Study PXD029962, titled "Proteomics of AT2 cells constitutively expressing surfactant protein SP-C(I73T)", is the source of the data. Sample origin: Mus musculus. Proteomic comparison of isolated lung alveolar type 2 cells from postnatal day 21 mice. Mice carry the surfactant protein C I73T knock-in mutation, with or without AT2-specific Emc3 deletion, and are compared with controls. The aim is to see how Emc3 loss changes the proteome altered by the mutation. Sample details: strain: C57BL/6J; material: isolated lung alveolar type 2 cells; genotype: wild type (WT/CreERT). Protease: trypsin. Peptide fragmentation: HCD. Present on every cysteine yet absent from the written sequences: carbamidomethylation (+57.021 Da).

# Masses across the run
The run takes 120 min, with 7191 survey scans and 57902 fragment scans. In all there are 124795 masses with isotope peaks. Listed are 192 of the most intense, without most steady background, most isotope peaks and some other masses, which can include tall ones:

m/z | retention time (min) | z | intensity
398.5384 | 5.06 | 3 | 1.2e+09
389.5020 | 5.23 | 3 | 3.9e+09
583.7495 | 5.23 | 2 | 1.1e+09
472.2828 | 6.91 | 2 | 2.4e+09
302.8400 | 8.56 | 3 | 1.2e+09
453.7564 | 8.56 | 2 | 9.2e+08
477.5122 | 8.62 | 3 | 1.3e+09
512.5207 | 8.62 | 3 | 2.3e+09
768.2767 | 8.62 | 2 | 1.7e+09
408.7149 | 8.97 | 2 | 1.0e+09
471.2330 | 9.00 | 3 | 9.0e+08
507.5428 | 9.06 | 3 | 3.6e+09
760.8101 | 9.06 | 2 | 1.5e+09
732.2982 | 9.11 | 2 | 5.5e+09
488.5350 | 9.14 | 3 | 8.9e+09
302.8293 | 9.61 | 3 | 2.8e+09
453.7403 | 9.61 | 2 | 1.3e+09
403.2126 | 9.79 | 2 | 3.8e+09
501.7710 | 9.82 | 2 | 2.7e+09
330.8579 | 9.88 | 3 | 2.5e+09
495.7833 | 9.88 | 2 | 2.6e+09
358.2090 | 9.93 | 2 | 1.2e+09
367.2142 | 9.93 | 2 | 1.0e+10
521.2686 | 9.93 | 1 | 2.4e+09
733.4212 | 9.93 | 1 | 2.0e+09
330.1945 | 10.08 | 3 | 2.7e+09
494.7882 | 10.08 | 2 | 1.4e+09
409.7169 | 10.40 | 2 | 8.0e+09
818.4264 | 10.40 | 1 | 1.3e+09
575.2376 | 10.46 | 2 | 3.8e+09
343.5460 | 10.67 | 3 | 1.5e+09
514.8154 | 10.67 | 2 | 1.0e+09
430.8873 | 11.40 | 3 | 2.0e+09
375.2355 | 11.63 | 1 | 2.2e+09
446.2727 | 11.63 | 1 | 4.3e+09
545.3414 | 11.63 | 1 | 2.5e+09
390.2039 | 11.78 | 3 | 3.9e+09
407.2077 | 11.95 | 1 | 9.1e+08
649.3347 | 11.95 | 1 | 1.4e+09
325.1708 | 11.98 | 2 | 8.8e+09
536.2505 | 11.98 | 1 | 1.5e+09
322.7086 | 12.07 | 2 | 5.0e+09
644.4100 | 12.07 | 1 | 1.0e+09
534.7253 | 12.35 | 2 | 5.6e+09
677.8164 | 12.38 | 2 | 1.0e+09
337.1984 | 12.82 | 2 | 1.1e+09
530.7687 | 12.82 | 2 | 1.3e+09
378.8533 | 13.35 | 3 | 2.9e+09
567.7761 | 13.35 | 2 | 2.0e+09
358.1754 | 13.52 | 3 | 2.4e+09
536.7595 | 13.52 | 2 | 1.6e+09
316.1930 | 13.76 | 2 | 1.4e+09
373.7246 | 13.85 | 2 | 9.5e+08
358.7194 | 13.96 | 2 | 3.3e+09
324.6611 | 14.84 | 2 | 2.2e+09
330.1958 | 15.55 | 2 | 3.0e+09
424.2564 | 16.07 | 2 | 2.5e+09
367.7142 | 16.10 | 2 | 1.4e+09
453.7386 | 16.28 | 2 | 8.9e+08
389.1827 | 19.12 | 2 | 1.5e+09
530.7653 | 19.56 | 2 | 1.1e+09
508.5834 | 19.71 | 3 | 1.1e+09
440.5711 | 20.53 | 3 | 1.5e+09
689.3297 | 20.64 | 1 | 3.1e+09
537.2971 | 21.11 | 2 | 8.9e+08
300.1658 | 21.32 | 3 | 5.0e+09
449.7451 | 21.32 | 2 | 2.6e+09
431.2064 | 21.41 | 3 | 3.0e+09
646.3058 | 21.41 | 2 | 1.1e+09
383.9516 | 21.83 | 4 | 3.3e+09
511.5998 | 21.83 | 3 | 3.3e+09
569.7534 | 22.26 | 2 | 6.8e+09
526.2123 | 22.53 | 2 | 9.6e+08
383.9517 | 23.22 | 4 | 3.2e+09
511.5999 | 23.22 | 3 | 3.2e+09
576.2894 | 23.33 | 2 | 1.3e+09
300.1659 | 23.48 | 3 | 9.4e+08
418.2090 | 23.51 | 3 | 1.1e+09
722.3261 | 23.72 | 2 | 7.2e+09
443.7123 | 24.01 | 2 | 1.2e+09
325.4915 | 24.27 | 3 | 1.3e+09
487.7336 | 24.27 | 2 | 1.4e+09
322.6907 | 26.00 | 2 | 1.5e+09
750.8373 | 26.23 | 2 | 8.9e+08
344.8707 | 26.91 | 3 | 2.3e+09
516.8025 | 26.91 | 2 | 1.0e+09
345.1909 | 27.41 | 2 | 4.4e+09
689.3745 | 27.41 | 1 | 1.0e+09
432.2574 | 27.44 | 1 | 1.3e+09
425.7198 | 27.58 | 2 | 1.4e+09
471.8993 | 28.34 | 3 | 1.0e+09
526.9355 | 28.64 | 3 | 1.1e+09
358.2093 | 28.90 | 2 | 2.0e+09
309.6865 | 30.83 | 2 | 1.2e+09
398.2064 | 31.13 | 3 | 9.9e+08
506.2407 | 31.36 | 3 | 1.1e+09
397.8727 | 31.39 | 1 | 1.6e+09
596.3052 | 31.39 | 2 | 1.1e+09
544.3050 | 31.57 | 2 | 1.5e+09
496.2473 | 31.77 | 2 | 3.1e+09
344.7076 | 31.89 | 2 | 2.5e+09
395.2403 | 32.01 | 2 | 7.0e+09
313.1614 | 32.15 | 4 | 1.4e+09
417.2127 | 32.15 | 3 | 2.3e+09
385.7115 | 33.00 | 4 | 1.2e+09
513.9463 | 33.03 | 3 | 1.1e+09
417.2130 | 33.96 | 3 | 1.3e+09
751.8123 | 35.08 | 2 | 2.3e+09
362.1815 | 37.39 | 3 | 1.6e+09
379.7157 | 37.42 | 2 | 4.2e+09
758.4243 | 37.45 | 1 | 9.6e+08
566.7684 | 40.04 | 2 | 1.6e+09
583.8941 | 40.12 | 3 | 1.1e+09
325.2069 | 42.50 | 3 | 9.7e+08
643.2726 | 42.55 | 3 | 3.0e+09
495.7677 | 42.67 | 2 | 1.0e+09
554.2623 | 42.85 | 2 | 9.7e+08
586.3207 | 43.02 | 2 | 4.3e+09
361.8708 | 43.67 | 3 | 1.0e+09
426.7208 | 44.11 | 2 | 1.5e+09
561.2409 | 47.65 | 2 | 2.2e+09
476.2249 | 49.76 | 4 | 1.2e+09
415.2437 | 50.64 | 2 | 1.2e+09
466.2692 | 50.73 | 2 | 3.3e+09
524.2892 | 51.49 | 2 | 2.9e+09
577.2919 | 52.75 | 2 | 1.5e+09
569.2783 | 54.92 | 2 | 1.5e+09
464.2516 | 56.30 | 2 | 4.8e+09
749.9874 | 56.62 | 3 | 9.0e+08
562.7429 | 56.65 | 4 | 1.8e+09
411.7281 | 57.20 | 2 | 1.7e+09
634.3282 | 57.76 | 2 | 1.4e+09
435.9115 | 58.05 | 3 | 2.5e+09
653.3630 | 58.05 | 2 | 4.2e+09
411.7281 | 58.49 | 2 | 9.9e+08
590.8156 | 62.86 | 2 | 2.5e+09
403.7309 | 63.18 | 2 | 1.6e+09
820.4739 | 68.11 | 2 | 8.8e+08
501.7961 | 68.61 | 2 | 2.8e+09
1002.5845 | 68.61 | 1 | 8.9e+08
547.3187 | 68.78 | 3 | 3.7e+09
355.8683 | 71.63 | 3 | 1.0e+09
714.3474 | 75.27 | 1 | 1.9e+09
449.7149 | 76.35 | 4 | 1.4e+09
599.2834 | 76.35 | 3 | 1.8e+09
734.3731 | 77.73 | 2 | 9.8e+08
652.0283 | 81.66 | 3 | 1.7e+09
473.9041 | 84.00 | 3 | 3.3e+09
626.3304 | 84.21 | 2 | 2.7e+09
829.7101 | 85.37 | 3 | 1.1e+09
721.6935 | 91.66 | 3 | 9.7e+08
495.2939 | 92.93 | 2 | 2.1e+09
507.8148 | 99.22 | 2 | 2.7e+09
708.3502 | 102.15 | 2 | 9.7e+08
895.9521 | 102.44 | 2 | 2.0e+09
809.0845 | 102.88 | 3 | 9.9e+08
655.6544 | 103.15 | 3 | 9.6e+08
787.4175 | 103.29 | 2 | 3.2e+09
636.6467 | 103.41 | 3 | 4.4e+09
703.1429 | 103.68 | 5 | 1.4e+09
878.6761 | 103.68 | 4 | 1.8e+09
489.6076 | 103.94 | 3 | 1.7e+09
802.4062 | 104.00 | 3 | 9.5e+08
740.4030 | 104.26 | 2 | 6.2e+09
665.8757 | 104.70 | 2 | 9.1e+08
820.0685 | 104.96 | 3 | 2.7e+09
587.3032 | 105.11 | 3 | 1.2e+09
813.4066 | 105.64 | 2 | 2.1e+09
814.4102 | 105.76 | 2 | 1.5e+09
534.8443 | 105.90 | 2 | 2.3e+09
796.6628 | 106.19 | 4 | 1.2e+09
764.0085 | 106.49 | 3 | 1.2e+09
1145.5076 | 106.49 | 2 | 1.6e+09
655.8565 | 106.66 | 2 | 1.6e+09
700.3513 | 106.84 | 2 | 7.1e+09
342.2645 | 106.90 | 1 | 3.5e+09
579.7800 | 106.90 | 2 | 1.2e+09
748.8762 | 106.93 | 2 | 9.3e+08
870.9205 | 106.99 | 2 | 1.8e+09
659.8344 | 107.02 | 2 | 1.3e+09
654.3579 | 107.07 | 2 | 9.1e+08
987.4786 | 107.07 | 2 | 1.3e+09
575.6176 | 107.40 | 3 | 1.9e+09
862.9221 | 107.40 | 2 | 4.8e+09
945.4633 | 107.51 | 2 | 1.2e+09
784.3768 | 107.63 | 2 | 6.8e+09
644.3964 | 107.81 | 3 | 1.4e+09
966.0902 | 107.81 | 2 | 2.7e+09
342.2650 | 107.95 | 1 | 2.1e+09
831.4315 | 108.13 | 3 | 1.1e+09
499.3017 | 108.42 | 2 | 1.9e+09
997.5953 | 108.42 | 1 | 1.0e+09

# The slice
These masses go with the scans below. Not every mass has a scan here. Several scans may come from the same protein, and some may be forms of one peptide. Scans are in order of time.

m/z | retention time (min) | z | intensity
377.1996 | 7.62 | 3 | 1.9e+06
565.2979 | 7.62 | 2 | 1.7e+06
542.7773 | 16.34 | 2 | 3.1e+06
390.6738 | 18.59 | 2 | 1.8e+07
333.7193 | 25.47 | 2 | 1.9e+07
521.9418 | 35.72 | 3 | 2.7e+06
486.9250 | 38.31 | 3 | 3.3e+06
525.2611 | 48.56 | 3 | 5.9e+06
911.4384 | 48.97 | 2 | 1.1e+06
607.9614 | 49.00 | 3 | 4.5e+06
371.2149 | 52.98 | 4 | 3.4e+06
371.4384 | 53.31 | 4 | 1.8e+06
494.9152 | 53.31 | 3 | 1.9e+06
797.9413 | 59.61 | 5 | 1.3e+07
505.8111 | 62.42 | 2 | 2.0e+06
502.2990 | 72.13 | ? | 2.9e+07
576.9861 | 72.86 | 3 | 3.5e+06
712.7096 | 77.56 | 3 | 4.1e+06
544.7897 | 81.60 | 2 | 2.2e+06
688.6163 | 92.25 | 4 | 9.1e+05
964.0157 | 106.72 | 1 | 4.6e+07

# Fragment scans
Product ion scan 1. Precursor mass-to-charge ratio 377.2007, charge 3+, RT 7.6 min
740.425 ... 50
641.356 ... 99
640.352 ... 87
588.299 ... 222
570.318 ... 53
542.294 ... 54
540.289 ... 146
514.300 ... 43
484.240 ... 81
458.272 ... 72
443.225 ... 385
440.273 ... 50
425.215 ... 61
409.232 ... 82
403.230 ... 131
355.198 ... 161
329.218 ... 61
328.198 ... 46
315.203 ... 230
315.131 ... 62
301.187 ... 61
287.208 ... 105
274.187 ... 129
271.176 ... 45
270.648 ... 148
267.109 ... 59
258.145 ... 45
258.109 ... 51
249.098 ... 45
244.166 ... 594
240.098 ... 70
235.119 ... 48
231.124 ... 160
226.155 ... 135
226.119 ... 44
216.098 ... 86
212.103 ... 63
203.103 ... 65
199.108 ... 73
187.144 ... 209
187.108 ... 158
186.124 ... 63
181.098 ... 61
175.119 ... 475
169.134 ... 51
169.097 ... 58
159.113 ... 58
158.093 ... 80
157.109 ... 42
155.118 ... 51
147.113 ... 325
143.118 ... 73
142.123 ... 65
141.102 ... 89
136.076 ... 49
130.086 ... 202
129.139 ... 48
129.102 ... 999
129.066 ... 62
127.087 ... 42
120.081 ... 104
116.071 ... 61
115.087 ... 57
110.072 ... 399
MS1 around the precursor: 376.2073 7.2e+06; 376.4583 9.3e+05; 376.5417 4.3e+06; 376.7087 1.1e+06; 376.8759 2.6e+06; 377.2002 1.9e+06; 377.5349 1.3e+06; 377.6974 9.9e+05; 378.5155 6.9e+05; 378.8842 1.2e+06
Annotation: b3-H2O++ 127.09; y1-H2O+ 129.10; y1-NH3+ 130.09; y1+ 147.11; y3++ 187.11; y2-H2O+ 226.16; y2+ 244.17; b3+ 271.18; internal AAGD 315.13; b4+ 328.20; y3-H2O+ 355.20; b5-H2O+ 425.22; b5+ 443.23; y4-NH3+ 484.24; a6+ 514.30; b6+ 542.29; y5+ 588.30
Top hit: KAAGDVSQEPK
Conf.: 0.99
From: High mobility group nucleosome-binding domain-containing protein 5 (Hmgn5, Q9JL35)

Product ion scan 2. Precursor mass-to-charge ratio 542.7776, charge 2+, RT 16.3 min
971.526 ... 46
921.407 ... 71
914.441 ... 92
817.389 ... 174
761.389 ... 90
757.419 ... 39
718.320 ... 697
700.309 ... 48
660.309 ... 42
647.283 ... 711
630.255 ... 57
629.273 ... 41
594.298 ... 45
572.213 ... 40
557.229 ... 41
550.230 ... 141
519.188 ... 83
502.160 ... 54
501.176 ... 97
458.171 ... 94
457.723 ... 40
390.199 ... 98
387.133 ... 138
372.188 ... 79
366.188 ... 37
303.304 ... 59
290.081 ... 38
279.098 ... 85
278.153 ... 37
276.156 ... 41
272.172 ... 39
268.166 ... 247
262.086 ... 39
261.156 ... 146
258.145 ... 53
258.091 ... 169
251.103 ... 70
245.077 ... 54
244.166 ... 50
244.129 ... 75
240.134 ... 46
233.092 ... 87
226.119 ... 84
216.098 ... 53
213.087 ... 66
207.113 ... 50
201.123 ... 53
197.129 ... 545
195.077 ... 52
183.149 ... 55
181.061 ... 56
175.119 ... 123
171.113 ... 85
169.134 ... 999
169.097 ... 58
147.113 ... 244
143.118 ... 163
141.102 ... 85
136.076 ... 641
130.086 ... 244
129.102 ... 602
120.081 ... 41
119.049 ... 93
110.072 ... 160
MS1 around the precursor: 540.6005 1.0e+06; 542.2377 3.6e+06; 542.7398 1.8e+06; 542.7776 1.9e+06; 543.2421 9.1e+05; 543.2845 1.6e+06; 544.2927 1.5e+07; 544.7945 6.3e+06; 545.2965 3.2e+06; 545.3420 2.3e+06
Annotation: y1-H2O+ 129.10; y1-NH3+ 130.09; a2+ 143.12; y1+ 147.11; b2+ 171.11; y2-NH3+ 244.13; y2+ 261.16; b3+ 268.17; y3-H2O+ 372.19; internal PCE 387.13; y3+ 390.20; y8++ 457.72; internal APCE 458.17; internal PCEN 501.18; y4+ 550.23; y5-H2O+ 629.27; y5-NH3+ 630.26; y5+ 647.28; y6-H2O+ 700.31; y6+ 718.32; y7+ 817.39; y8+ 914.44; b9-NH3+ 921.41
Top hit: VAPVAPCENK
Conf.: 0.99
From: UPF0688 protein C1orf174 homolog (Q80WR5)

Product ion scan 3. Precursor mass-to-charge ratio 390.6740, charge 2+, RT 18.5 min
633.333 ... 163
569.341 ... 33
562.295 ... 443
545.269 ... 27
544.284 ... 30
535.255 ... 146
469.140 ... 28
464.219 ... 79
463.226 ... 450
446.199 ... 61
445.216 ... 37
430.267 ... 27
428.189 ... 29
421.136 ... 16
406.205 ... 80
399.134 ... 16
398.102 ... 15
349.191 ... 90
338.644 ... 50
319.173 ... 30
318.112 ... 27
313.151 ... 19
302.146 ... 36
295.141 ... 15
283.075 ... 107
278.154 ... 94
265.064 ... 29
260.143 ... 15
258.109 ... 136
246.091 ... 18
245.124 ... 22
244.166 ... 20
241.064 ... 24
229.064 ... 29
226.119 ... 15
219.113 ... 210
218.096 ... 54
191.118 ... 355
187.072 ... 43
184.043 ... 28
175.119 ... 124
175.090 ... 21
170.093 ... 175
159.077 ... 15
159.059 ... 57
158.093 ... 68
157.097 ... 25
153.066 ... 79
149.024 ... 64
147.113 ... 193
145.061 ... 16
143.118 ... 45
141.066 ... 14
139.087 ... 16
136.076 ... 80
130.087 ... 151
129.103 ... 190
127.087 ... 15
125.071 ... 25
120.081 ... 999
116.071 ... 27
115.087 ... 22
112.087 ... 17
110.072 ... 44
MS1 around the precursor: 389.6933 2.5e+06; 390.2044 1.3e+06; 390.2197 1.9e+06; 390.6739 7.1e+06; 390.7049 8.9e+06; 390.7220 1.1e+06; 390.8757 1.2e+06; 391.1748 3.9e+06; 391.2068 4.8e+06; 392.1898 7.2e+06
Annotation: y1-H2O+ 129.10; y1-NH3+ 130.09; y1+ 147.11; a2+ 218.10; b2-NH3+ 229.06; b2+ 246.09; y2-H2O+ 260.14; y2+ 278.15; y3+ 349.19; y4+ 464.22; y5+ 535.26
Top hit: NMADAMK
Conf.: 0.99
From: ATP-citrate synthase (Acly, Q91V92)
Probable co-eluting peptide: FAVGSGSR/2 at m/z 390.70, with y1+ 175.12; b2+ 219.11; y3+ 319.17; y4+ 406.21; y5+ 463.23; y6+ 562.30; y7+ 633.33

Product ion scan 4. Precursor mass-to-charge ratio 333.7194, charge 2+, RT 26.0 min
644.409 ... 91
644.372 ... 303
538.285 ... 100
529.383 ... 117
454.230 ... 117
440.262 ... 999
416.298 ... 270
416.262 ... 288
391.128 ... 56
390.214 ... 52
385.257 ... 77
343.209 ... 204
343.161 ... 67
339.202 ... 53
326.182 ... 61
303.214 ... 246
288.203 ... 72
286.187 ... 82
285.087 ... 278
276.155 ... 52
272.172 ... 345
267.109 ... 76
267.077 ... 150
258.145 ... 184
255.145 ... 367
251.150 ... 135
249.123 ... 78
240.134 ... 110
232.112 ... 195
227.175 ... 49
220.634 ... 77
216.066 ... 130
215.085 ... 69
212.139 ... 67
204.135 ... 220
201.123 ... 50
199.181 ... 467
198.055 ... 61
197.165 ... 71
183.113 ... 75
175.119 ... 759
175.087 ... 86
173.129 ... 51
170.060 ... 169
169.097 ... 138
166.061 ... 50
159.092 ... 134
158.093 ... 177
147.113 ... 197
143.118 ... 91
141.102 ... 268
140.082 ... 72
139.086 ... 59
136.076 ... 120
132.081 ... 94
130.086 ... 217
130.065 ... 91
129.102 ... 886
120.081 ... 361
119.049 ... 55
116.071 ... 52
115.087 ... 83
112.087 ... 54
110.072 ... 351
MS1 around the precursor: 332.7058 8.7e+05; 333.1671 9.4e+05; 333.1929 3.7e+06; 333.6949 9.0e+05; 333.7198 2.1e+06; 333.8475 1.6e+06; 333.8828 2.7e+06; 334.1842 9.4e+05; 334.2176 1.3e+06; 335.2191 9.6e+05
Annotation: no ion series assigned
Top hit: no confident match

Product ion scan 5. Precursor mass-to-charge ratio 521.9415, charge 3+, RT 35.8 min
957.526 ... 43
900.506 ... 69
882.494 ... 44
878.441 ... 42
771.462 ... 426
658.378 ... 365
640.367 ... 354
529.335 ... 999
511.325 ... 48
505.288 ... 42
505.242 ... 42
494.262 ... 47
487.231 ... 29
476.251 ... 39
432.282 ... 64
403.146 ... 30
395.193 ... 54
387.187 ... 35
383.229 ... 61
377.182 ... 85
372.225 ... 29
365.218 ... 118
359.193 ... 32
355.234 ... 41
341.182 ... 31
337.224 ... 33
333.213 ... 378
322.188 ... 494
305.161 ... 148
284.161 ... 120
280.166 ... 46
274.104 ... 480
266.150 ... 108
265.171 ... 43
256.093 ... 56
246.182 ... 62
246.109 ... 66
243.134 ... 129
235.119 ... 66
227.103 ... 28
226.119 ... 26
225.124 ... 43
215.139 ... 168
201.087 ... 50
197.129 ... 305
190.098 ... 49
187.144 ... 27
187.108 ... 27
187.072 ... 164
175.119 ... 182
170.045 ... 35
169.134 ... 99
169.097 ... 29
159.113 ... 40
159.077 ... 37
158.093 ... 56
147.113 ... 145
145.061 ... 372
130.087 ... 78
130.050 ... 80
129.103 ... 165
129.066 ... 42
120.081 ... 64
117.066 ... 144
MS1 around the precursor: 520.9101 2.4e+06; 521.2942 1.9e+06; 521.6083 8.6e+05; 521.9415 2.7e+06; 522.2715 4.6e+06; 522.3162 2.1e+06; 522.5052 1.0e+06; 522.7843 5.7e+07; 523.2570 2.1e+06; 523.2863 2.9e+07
Annotation: y1-NH3+ 158.09; y1+ 175.12; a2+ 215.14; b2-H2O+ 225.12; b2+ 243.13; y7+ 878.44
Top hit: EISDKISKEEMVR
Conf.: 0.90
From: Sister chromatid cohesion protein PDS5 homolog B (Pds5b, Q4VA53)
Probable co-eluting peptide: SGEIEPVSVK/2 at m/z 522.78, with b2+ 145.06; y1+ 147.11; y2+ 246.18; b3+ 274.10; y3+ 333.21; b4+ 387.19; y4+ 432.28; y5+ 529.34; y6+ 658.38; y7+ 771.46; y8+ 900.51; y9+ 957.53

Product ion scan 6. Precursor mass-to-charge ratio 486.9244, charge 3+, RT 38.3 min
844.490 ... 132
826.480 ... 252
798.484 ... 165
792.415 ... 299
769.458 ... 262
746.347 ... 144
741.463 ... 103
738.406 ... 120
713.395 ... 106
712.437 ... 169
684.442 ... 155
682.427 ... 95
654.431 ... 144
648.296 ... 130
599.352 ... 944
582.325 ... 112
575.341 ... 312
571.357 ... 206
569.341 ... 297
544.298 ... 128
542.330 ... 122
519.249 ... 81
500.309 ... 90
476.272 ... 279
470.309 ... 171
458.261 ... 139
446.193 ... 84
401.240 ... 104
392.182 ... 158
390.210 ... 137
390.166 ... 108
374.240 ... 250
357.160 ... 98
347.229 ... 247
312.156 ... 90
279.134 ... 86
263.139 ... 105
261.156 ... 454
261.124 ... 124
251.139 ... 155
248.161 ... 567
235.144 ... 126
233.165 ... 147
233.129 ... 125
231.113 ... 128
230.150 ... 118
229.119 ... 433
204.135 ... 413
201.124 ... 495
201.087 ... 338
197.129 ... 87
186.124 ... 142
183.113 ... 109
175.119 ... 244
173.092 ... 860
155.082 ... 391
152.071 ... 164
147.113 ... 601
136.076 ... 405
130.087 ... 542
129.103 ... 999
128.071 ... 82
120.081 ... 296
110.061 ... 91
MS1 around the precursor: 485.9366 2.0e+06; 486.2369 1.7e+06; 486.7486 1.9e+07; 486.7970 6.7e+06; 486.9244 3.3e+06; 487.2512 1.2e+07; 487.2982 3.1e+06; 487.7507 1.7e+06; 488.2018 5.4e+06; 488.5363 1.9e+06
Annotation: y1+ 175.12; y3+ 390.21; y4+ 519.25; b5+ 569.34; y5+ 648.30; a6+ 654.43; b6+ 682.43
Top hit: IRELGIEEESQR
Conf.: 0.90
From: Coiled-coil domain containing 170 (Ccdc170, D3YXL0)

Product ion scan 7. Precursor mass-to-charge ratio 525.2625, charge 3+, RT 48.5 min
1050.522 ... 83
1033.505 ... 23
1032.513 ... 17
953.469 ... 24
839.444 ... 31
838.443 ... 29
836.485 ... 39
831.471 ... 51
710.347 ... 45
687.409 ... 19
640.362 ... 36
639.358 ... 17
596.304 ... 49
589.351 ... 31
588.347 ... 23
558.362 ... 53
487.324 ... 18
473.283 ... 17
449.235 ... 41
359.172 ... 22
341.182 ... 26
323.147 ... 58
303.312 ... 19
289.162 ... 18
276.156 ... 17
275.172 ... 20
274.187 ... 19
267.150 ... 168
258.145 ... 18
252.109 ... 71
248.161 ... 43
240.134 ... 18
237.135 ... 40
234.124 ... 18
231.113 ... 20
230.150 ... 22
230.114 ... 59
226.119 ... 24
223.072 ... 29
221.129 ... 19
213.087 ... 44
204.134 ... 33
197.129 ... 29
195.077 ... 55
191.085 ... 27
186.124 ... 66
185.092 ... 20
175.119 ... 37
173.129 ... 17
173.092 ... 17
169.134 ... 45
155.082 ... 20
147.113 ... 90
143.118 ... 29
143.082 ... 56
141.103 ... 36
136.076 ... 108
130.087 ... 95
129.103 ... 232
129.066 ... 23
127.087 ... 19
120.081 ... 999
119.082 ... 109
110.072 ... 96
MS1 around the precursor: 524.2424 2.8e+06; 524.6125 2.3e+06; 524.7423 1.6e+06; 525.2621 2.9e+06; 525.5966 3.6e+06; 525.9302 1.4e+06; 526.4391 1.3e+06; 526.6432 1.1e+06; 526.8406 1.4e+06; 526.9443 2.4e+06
Annotation: immonium F 120.08; y1-H2O+ 129.10; y1-NH3+ 130.09; y1+ 147.11; y3-NH3++ 173.09; internal PD-CO 185.09; internal PD 213.09; internal QP 226.12; internal TQ 230.11; y2-H2O+ 230.15; y2+ 248.16; a2+ 267.15; internal PDK 341.18; y4+ 449.24; y5+ 596.30; y6+ 710.35; y7+ 838.44; y7+ isotope 839.44; y8+ 953.47; y9-H2O+ 1032.51; y9-NH3+ 1033.51; y9+ 1050.52
Top hit: FFTQPDKNFSNTK
Conf.: 0.99
From: Sister chromatid cohesion protein PDS5 homolog B (Pds5b, Q4VA53)

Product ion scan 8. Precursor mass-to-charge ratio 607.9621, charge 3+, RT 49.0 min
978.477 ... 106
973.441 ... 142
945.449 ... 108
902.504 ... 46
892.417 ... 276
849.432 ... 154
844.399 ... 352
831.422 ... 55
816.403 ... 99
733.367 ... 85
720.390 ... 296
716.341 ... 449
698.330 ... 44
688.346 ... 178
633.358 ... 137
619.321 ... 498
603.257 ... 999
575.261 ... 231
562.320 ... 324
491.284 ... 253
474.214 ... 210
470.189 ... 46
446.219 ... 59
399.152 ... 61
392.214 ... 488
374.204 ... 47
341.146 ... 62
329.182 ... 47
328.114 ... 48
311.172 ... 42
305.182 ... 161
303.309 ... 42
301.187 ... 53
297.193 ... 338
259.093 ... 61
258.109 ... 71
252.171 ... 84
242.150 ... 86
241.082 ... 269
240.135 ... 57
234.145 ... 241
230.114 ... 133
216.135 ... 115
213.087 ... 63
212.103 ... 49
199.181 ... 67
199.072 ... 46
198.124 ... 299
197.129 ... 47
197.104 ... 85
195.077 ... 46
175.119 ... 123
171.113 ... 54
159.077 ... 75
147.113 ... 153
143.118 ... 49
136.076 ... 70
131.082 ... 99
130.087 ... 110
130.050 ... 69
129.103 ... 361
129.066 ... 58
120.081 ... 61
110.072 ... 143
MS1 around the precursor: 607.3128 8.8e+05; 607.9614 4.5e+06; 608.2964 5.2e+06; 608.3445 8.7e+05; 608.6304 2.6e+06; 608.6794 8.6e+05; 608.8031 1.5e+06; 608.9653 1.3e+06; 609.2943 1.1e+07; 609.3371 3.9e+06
Annotation: y1-H2O+ 129.10; y1-NH3+ 130.09; internal SA-CO 131.08; internal AV-CO 143.12; y1+ 147.11; internal SA 159.08; internal AV 171.11; b2-NH3+ 197.10; internal SAA-H2O 212.10; y2-H2O+ 216.14; internal SAA 230.11; y2+ 234.15; internal EE-H2O 241.08; internal LQ 242.15; internal QE 258.11; internal EE 259.09; y3+ 305.18; internal SAAV 329.18; y4-H2O+ 374.20; y4+ 392.21; a4+ 446.22; b4+ 474.21; y5+ 491.28; y6+ 562.32; a5+ 575.26; b5+ 603.26; y7+ 633.36; a6+ 688.35; b6-H2O+ 698.33; b6+ 716.34; y8+ 720.39; a7+ 816.40; y9-H2O+ 831.42; b7+ 844.40; y9+ 849.43; a8+ 945.45; b8+ 973.44; y10+ 978.48
Top hit: GRMEELQEESAAVSASK
Conf.: 0.99
From: Coiled-coil domain containing 170 (Ccdc170, D3YXL0)

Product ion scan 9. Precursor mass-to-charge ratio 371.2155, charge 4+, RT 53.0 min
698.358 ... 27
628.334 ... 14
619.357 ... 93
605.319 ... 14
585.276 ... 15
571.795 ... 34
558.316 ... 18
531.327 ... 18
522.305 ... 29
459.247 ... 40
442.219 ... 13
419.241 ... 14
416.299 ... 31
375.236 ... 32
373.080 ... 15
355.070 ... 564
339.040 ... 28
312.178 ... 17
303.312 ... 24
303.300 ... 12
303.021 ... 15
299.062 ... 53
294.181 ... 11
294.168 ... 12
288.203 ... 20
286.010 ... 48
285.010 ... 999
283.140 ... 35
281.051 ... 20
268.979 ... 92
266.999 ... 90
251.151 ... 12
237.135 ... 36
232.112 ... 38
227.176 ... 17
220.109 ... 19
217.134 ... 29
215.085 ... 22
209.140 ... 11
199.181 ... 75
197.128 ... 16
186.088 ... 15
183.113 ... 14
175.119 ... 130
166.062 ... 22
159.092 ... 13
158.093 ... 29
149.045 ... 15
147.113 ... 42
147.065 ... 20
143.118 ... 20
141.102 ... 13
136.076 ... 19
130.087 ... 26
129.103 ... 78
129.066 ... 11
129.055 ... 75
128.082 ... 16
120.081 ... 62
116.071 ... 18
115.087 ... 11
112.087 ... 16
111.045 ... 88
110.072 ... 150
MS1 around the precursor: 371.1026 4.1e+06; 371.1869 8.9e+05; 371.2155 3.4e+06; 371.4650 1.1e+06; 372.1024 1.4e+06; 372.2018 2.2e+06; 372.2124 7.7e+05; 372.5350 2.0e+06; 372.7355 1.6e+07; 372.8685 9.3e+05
Annotation: immonium H 110.07; immonium R-NH3 112.09; immonium F 120.08; y1-NH3+ 158.09; y1+ 175.12; a2+ 199.18; b2+ 227.18; y2-H2O+ 294.17; y2+ 312.18; y3-NH3+ 442.22; y3+ 459.25; y4+ 558.32; y9++ 571.80; y10++ 628.33
Top hit: ILLANRNEVFHR
Conf.: 0.99
From: Glutaryl-CoA dehydrogenase, mitochondrial (Gcdh, Q60759)

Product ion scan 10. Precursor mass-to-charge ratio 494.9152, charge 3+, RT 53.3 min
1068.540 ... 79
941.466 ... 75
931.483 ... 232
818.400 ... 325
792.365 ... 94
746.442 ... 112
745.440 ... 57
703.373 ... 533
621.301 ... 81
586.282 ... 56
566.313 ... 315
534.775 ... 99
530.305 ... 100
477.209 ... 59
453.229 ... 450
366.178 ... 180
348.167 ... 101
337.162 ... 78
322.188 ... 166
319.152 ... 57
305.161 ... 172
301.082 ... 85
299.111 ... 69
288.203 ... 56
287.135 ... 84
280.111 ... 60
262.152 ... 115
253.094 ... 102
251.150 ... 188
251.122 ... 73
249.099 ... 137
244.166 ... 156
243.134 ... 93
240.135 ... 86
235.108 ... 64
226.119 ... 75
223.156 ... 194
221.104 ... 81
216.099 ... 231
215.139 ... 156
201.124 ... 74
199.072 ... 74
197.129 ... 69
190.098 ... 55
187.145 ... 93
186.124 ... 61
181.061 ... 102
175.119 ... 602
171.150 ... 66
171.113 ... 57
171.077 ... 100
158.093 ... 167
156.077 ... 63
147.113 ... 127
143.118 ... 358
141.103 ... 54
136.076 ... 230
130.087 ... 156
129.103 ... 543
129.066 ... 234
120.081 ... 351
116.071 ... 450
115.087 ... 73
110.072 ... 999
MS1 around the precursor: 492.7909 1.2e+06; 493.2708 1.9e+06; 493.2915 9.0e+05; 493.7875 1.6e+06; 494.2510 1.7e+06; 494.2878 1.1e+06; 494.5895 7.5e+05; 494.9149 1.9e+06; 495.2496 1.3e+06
Annotation: immonium H 110.07; immonium F 120.08; y1-NH3+ 158.09; y1+ 175.12; b2-NH3+ 199.07; b2+ 216.10; internal HL-CO 223.16; internal HL 251.15; internal DH 253.09; b3+ 287.14; y2-NH3+ 305.16; y2+ 322.19; internal AQH 337.16; internal HLD 366.18; y3+ 453.23; y8++ 534.78; y4+ 566.31; y5+ 703.37; y6+ 818.40; y7+ 931.48; y8+ 1068.54
Top hit: TNAQHLDHIMFR
Conf.: 0.99
From: Phosphoacetylglucosamine mutase (Pgm3, Q9CYR6)

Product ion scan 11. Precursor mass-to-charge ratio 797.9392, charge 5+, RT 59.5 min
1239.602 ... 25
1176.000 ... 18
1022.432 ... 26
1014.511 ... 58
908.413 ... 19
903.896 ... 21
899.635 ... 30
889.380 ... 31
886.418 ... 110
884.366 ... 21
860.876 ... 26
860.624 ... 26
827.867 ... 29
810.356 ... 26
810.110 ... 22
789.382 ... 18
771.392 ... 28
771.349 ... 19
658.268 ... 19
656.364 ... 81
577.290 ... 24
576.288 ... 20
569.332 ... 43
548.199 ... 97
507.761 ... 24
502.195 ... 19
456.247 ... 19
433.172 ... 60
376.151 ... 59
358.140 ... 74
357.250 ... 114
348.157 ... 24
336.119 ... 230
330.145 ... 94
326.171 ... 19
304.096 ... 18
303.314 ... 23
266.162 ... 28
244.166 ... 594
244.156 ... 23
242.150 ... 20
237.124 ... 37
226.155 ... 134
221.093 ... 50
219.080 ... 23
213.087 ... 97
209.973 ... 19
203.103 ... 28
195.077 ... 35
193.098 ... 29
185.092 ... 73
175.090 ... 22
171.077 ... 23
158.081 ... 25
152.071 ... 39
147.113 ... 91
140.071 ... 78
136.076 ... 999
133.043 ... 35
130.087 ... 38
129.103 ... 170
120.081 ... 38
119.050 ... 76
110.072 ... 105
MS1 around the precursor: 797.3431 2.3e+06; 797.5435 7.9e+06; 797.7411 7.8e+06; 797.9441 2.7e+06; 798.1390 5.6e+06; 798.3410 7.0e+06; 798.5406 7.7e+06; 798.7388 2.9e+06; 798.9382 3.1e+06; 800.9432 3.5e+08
Annotation: no ion series assigned
Top hit: no reliable match

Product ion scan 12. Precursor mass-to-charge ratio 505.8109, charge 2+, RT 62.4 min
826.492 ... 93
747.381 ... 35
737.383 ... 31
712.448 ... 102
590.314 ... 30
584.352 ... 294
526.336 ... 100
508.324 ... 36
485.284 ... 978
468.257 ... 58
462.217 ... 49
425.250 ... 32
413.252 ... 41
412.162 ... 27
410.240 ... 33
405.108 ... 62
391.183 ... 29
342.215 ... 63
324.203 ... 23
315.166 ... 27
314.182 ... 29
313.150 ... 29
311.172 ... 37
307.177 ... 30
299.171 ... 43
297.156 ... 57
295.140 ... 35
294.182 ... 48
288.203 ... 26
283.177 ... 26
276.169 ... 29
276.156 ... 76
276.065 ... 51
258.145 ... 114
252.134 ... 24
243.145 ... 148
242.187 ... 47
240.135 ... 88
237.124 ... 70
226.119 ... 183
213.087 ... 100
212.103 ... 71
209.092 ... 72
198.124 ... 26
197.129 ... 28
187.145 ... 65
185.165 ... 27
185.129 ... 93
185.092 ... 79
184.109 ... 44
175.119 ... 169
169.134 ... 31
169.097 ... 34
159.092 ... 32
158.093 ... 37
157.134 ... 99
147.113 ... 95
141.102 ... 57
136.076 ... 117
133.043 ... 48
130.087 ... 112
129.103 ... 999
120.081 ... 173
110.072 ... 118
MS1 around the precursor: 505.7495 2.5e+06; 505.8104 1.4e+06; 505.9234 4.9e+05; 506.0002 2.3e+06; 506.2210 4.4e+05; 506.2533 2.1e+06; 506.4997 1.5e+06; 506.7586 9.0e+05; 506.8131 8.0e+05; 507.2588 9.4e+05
Annotation: a2+ 157.13; y1-NH3+ 158.09; y1+ 175.12; b2+ 185.13; internal PAA 240.14; y5++ 243.15; b3+ 299.17; internal PAAA 311.17; internal ANK 314.18; internal NKV 342.22; b4-NH3+ 410.24; internal ANKV 413.25; y5-NH3+ 468.26; y5+ 485.28; b5-H2O+ 508.32; b5+ 526.34; y6+ 584.35; y7+ 712.45; y8+ 826.49
Top hit: LANKVPAAAR
Conf.: 0.99
From: Large ribosomal subunit protein uL10 (Rplp0, P14869)

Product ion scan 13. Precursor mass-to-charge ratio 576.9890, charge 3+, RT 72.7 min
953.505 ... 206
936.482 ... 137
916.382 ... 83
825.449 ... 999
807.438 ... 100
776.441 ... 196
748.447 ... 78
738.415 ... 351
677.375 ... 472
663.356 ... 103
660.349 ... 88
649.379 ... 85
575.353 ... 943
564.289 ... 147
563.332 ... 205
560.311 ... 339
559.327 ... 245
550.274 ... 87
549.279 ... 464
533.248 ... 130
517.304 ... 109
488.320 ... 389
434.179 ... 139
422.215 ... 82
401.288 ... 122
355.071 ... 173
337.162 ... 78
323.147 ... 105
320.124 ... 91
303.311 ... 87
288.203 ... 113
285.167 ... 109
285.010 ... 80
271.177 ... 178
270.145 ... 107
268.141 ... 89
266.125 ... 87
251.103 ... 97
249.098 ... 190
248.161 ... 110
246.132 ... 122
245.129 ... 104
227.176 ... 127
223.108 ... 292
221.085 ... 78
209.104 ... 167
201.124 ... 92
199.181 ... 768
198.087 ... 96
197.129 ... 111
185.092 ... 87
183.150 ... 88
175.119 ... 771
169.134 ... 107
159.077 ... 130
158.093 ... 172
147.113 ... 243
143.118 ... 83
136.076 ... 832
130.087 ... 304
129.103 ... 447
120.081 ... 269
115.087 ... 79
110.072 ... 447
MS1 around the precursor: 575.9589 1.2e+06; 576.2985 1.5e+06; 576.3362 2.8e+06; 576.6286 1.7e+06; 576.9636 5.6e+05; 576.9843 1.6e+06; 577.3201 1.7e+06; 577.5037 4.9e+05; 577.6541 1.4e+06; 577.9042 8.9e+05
Annotation: immonium H 110.07; immonium Y 136.08; y1-NH3+ 158.09; y1+ 175.12; a2+ 199.18; internal SL 201.12; internal HA 209.10; internal SY-CO 223.11; b2+ 227.18; internal SY 251.10; internal QH 266.13; y2-NH3+ 271.18; y2+ 288.20; internal HAN 323.15; internal QHA 337.16; y3+ 401.29; internal HANV 422.22; y4+ 488.32; b5+ 563.33; y5+ 575.35; a6+ 649.38; b6-NH3+ 660.35; b6+ 677.38; y6+ 738.42; a7+ 748.45; b7+ 776.44; y7-H2O+ 807.44; y7+ 825.45; y8-NH3+ 936.48; y8+ 953.51
Top hit: LIQHANVQSYSSLIR
Conf.: 0.99
From: Syntaxin-binding protein 2 (Stxbp2, Q64324)

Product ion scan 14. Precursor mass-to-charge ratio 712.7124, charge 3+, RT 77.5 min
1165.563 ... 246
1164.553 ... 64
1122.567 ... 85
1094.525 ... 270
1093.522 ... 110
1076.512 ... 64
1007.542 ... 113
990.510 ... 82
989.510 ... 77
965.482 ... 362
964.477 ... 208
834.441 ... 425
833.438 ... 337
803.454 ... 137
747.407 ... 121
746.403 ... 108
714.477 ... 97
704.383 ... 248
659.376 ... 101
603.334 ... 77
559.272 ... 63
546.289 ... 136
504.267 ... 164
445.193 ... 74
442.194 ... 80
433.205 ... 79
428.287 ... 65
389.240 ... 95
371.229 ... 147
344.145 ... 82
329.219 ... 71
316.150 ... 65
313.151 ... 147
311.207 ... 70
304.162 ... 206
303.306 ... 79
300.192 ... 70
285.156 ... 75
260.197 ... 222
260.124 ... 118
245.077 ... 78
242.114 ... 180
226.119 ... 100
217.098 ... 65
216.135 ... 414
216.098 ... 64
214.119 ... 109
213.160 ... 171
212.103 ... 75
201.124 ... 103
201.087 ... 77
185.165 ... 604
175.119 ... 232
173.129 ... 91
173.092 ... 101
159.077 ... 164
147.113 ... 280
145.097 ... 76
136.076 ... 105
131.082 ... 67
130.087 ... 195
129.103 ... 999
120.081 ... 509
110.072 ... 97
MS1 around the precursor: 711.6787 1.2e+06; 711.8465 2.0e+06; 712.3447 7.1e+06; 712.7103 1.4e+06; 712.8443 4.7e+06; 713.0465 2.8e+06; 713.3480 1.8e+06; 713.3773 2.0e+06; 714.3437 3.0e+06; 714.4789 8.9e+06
Annotation: immonium F 120.08; y1-H2O+ 129.10; y1-NH3+ 130.09; y1+ 147.11; a2+ 185.17; b2+ 213.16; y2+ 260.20; b3+ 300.19; internal SKI-H2O 311.21; internal TVD 316.15; internal SKI 329.22; internal IDD 344.15; y3-H2O+ 371.23; y3+ 389.24; b4+ 428.29; internal TVDE 445.19; y4+ 504.27; y5+ 603.33; y6+ 704.38; y7+ 803.45; y9-NH3+ 990.51; y9+ 1007.54; y10+ 1122.57
Top hit: IVSKIDDDKDGFVTVDELK
Conf.: 0.99
From: Calumenin (Calu, O35887)

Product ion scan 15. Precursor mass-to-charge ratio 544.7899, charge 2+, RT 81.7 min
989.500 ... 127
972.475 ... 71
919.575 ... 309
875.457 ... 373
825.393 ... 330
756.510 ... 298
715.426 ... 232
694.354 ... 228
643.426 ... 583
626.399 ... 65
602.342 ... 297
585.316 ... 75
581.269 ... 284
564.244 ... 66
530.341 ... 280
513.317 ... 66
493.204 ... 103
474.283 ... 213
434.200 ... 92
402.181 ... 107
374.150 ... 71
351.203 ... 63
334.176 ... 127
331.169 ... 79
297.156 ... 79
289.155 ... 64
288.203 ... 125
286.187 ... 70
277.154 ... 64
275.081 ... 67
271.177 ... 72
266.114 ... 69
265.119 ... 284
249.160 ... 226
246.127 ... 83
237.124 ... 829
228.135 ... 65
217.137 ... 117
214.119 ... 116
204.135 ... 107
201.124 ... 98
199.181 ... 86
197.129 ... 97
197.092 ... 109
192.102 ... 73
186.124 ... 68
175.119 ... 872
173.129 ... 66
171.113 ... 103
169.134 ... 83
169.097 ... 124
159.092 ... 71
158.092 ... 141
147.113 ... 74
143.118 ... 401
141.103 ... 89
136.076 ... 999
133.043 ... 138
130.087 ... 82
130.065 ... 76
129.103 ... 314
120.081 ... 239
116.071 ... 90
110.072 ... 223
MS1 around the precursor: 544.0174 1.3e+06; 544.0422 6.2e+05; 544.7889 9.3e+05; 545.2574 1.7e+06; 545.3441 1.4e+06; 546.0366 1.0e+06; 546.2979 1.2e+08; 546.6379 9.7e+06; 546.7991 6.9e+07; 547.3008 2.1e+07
Annotation: immonium C(cam) 133.04; y1-NH3+ 158.09; immonium W 159.09; y1+ 175.12; a2+ 186.12; b2-NH3+ 197.09; b2+ 214.12; y2-NH3+ 271.18; y2+ 288.20; b3+ 374.15; internal CLQ 402.18; y3+ 474.28; y4-NH3+ 585.32; y4+ 602.34; y5+ 715.43; y6+ 875.46; y7-NH3+ 972.48; y7+ 989.50
Top hit: VNCLQWIR
Conf.: 0.99
From: Elongator complex protein 2 (Elp2, Q91WG4)

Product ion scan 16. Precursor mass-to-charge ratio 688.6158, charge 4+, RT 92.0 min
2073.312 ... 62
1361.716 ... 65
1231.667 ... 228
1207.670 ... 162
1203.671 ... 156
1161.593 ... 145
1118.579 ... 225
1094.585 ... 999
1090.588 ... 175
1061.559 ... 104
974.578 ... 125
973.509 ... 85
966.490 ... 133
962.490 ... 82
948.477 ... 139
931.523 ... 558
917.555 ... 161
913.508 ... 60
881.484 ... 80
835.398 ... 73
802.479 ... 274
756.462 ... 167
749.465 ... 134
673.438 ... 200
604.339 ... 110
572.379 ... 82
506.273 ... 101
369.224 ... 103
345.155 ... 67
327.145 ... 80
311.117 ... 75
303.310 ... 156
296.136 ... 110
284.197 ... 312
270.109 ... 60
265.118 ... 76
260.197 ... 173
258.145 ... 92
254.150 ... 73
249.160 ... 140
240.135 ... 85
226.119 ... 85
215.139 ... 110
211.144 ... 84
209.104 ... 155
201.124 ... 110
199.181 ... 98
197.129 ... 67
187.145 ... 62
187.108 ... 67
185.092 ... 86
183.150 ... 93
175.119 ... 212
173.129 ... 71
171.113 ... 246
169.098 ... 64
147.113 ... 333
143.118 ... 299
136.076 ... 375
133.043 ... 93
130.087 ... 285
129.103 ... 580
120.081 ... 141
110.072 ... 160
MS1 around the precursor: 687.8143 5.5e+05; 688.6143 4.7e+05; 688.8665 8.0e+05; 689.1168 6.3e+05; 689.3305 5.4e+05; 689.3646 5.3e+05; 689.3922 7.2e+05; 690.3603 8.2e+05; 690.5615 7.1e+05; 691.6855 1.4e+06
Annotation: immonium H 110.07; y1-H2O+ 129.10; y1-NH3+ 130.09; immonium C(cam) 133.04; y1+ 147.11; b2+ 209.10; b3+ 296.14; b5+ 506.27; y5+ 572.38; y7+ 756.46; y9+ 973.51; y11+ 1161.59; y13+ 1361.72
Top hit: AHSPILNTEGTVIGTVTSGCPSPSLKK
Conf.: 0.90
From: Aminomethyltransferase, mitochondrial (Amt, Q8CFA2)

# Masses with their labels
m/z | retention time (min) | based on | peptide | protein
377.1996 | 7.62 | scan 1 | KAAGDVSQEPK | Hmgn5
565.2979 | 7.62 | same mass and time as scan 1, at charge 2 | KAAGDVSQEPK | Hmgn5
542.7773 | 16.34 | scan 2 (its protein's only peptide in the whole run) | VAPVAPCENK | UPF0688 protein C1orf174 homolog (Q80WR5) (rests on one peptide)
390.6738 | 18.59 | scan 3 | NMADAMK | Acly
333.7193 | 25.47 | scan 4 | unknown | -
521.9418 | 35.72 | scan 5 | EISDKISKEEMVR | Pds5b
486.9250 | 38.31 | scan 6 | IRELGIEEESQR | Ccdc170
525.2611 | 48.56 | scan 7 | FFTQPDKNFSNTK | Pds5b
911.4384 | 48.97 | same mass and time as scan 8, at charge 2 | GRMEELQEESAAVSASK | Ccdc170
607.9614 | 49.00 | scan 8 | GRMEELQEESAAVSASK | Ccdc170
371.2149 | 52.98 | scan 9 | ILLANRNEVFHR | Gcdh
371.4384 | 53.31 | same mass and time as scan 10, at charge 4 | TNAQHLDHIMFR | Pgm3
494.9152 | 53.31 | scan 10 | TNAQHLDHIMFR | Pgm3
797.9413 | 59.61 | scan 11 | unknown | -
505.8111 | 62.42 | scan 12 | LANKVPAAAR | Rplp0
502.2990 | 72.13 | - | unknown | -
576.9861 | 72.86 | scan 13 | LIQHANVQSYSSLIR | Stxbp2
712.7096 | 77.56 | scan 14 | IVSKIDDDKDGFVTVDELK | Calu
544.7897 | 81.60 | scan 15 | VNCLQWIR | Elp2
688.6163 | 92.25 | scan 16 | AHSPILNTEGTVIGTVTSGCPSPSLKK | Amt
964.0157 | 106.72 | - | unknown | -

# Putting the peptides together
- Scans 5 and 7: 2 peptides of Sister chromatid cohesion protein PDS5 homolog B (Pds5b, Q4VA53). These scans cover residues 21-33 and 1097-1109 of its 1446 residues.
- Scans 6 and 8: 2 peptides of Coiled-coil domain containing 170 (Ccdc170, D3YXL0). These scans cover residues 106-122 and 355-366 of its 722 residues.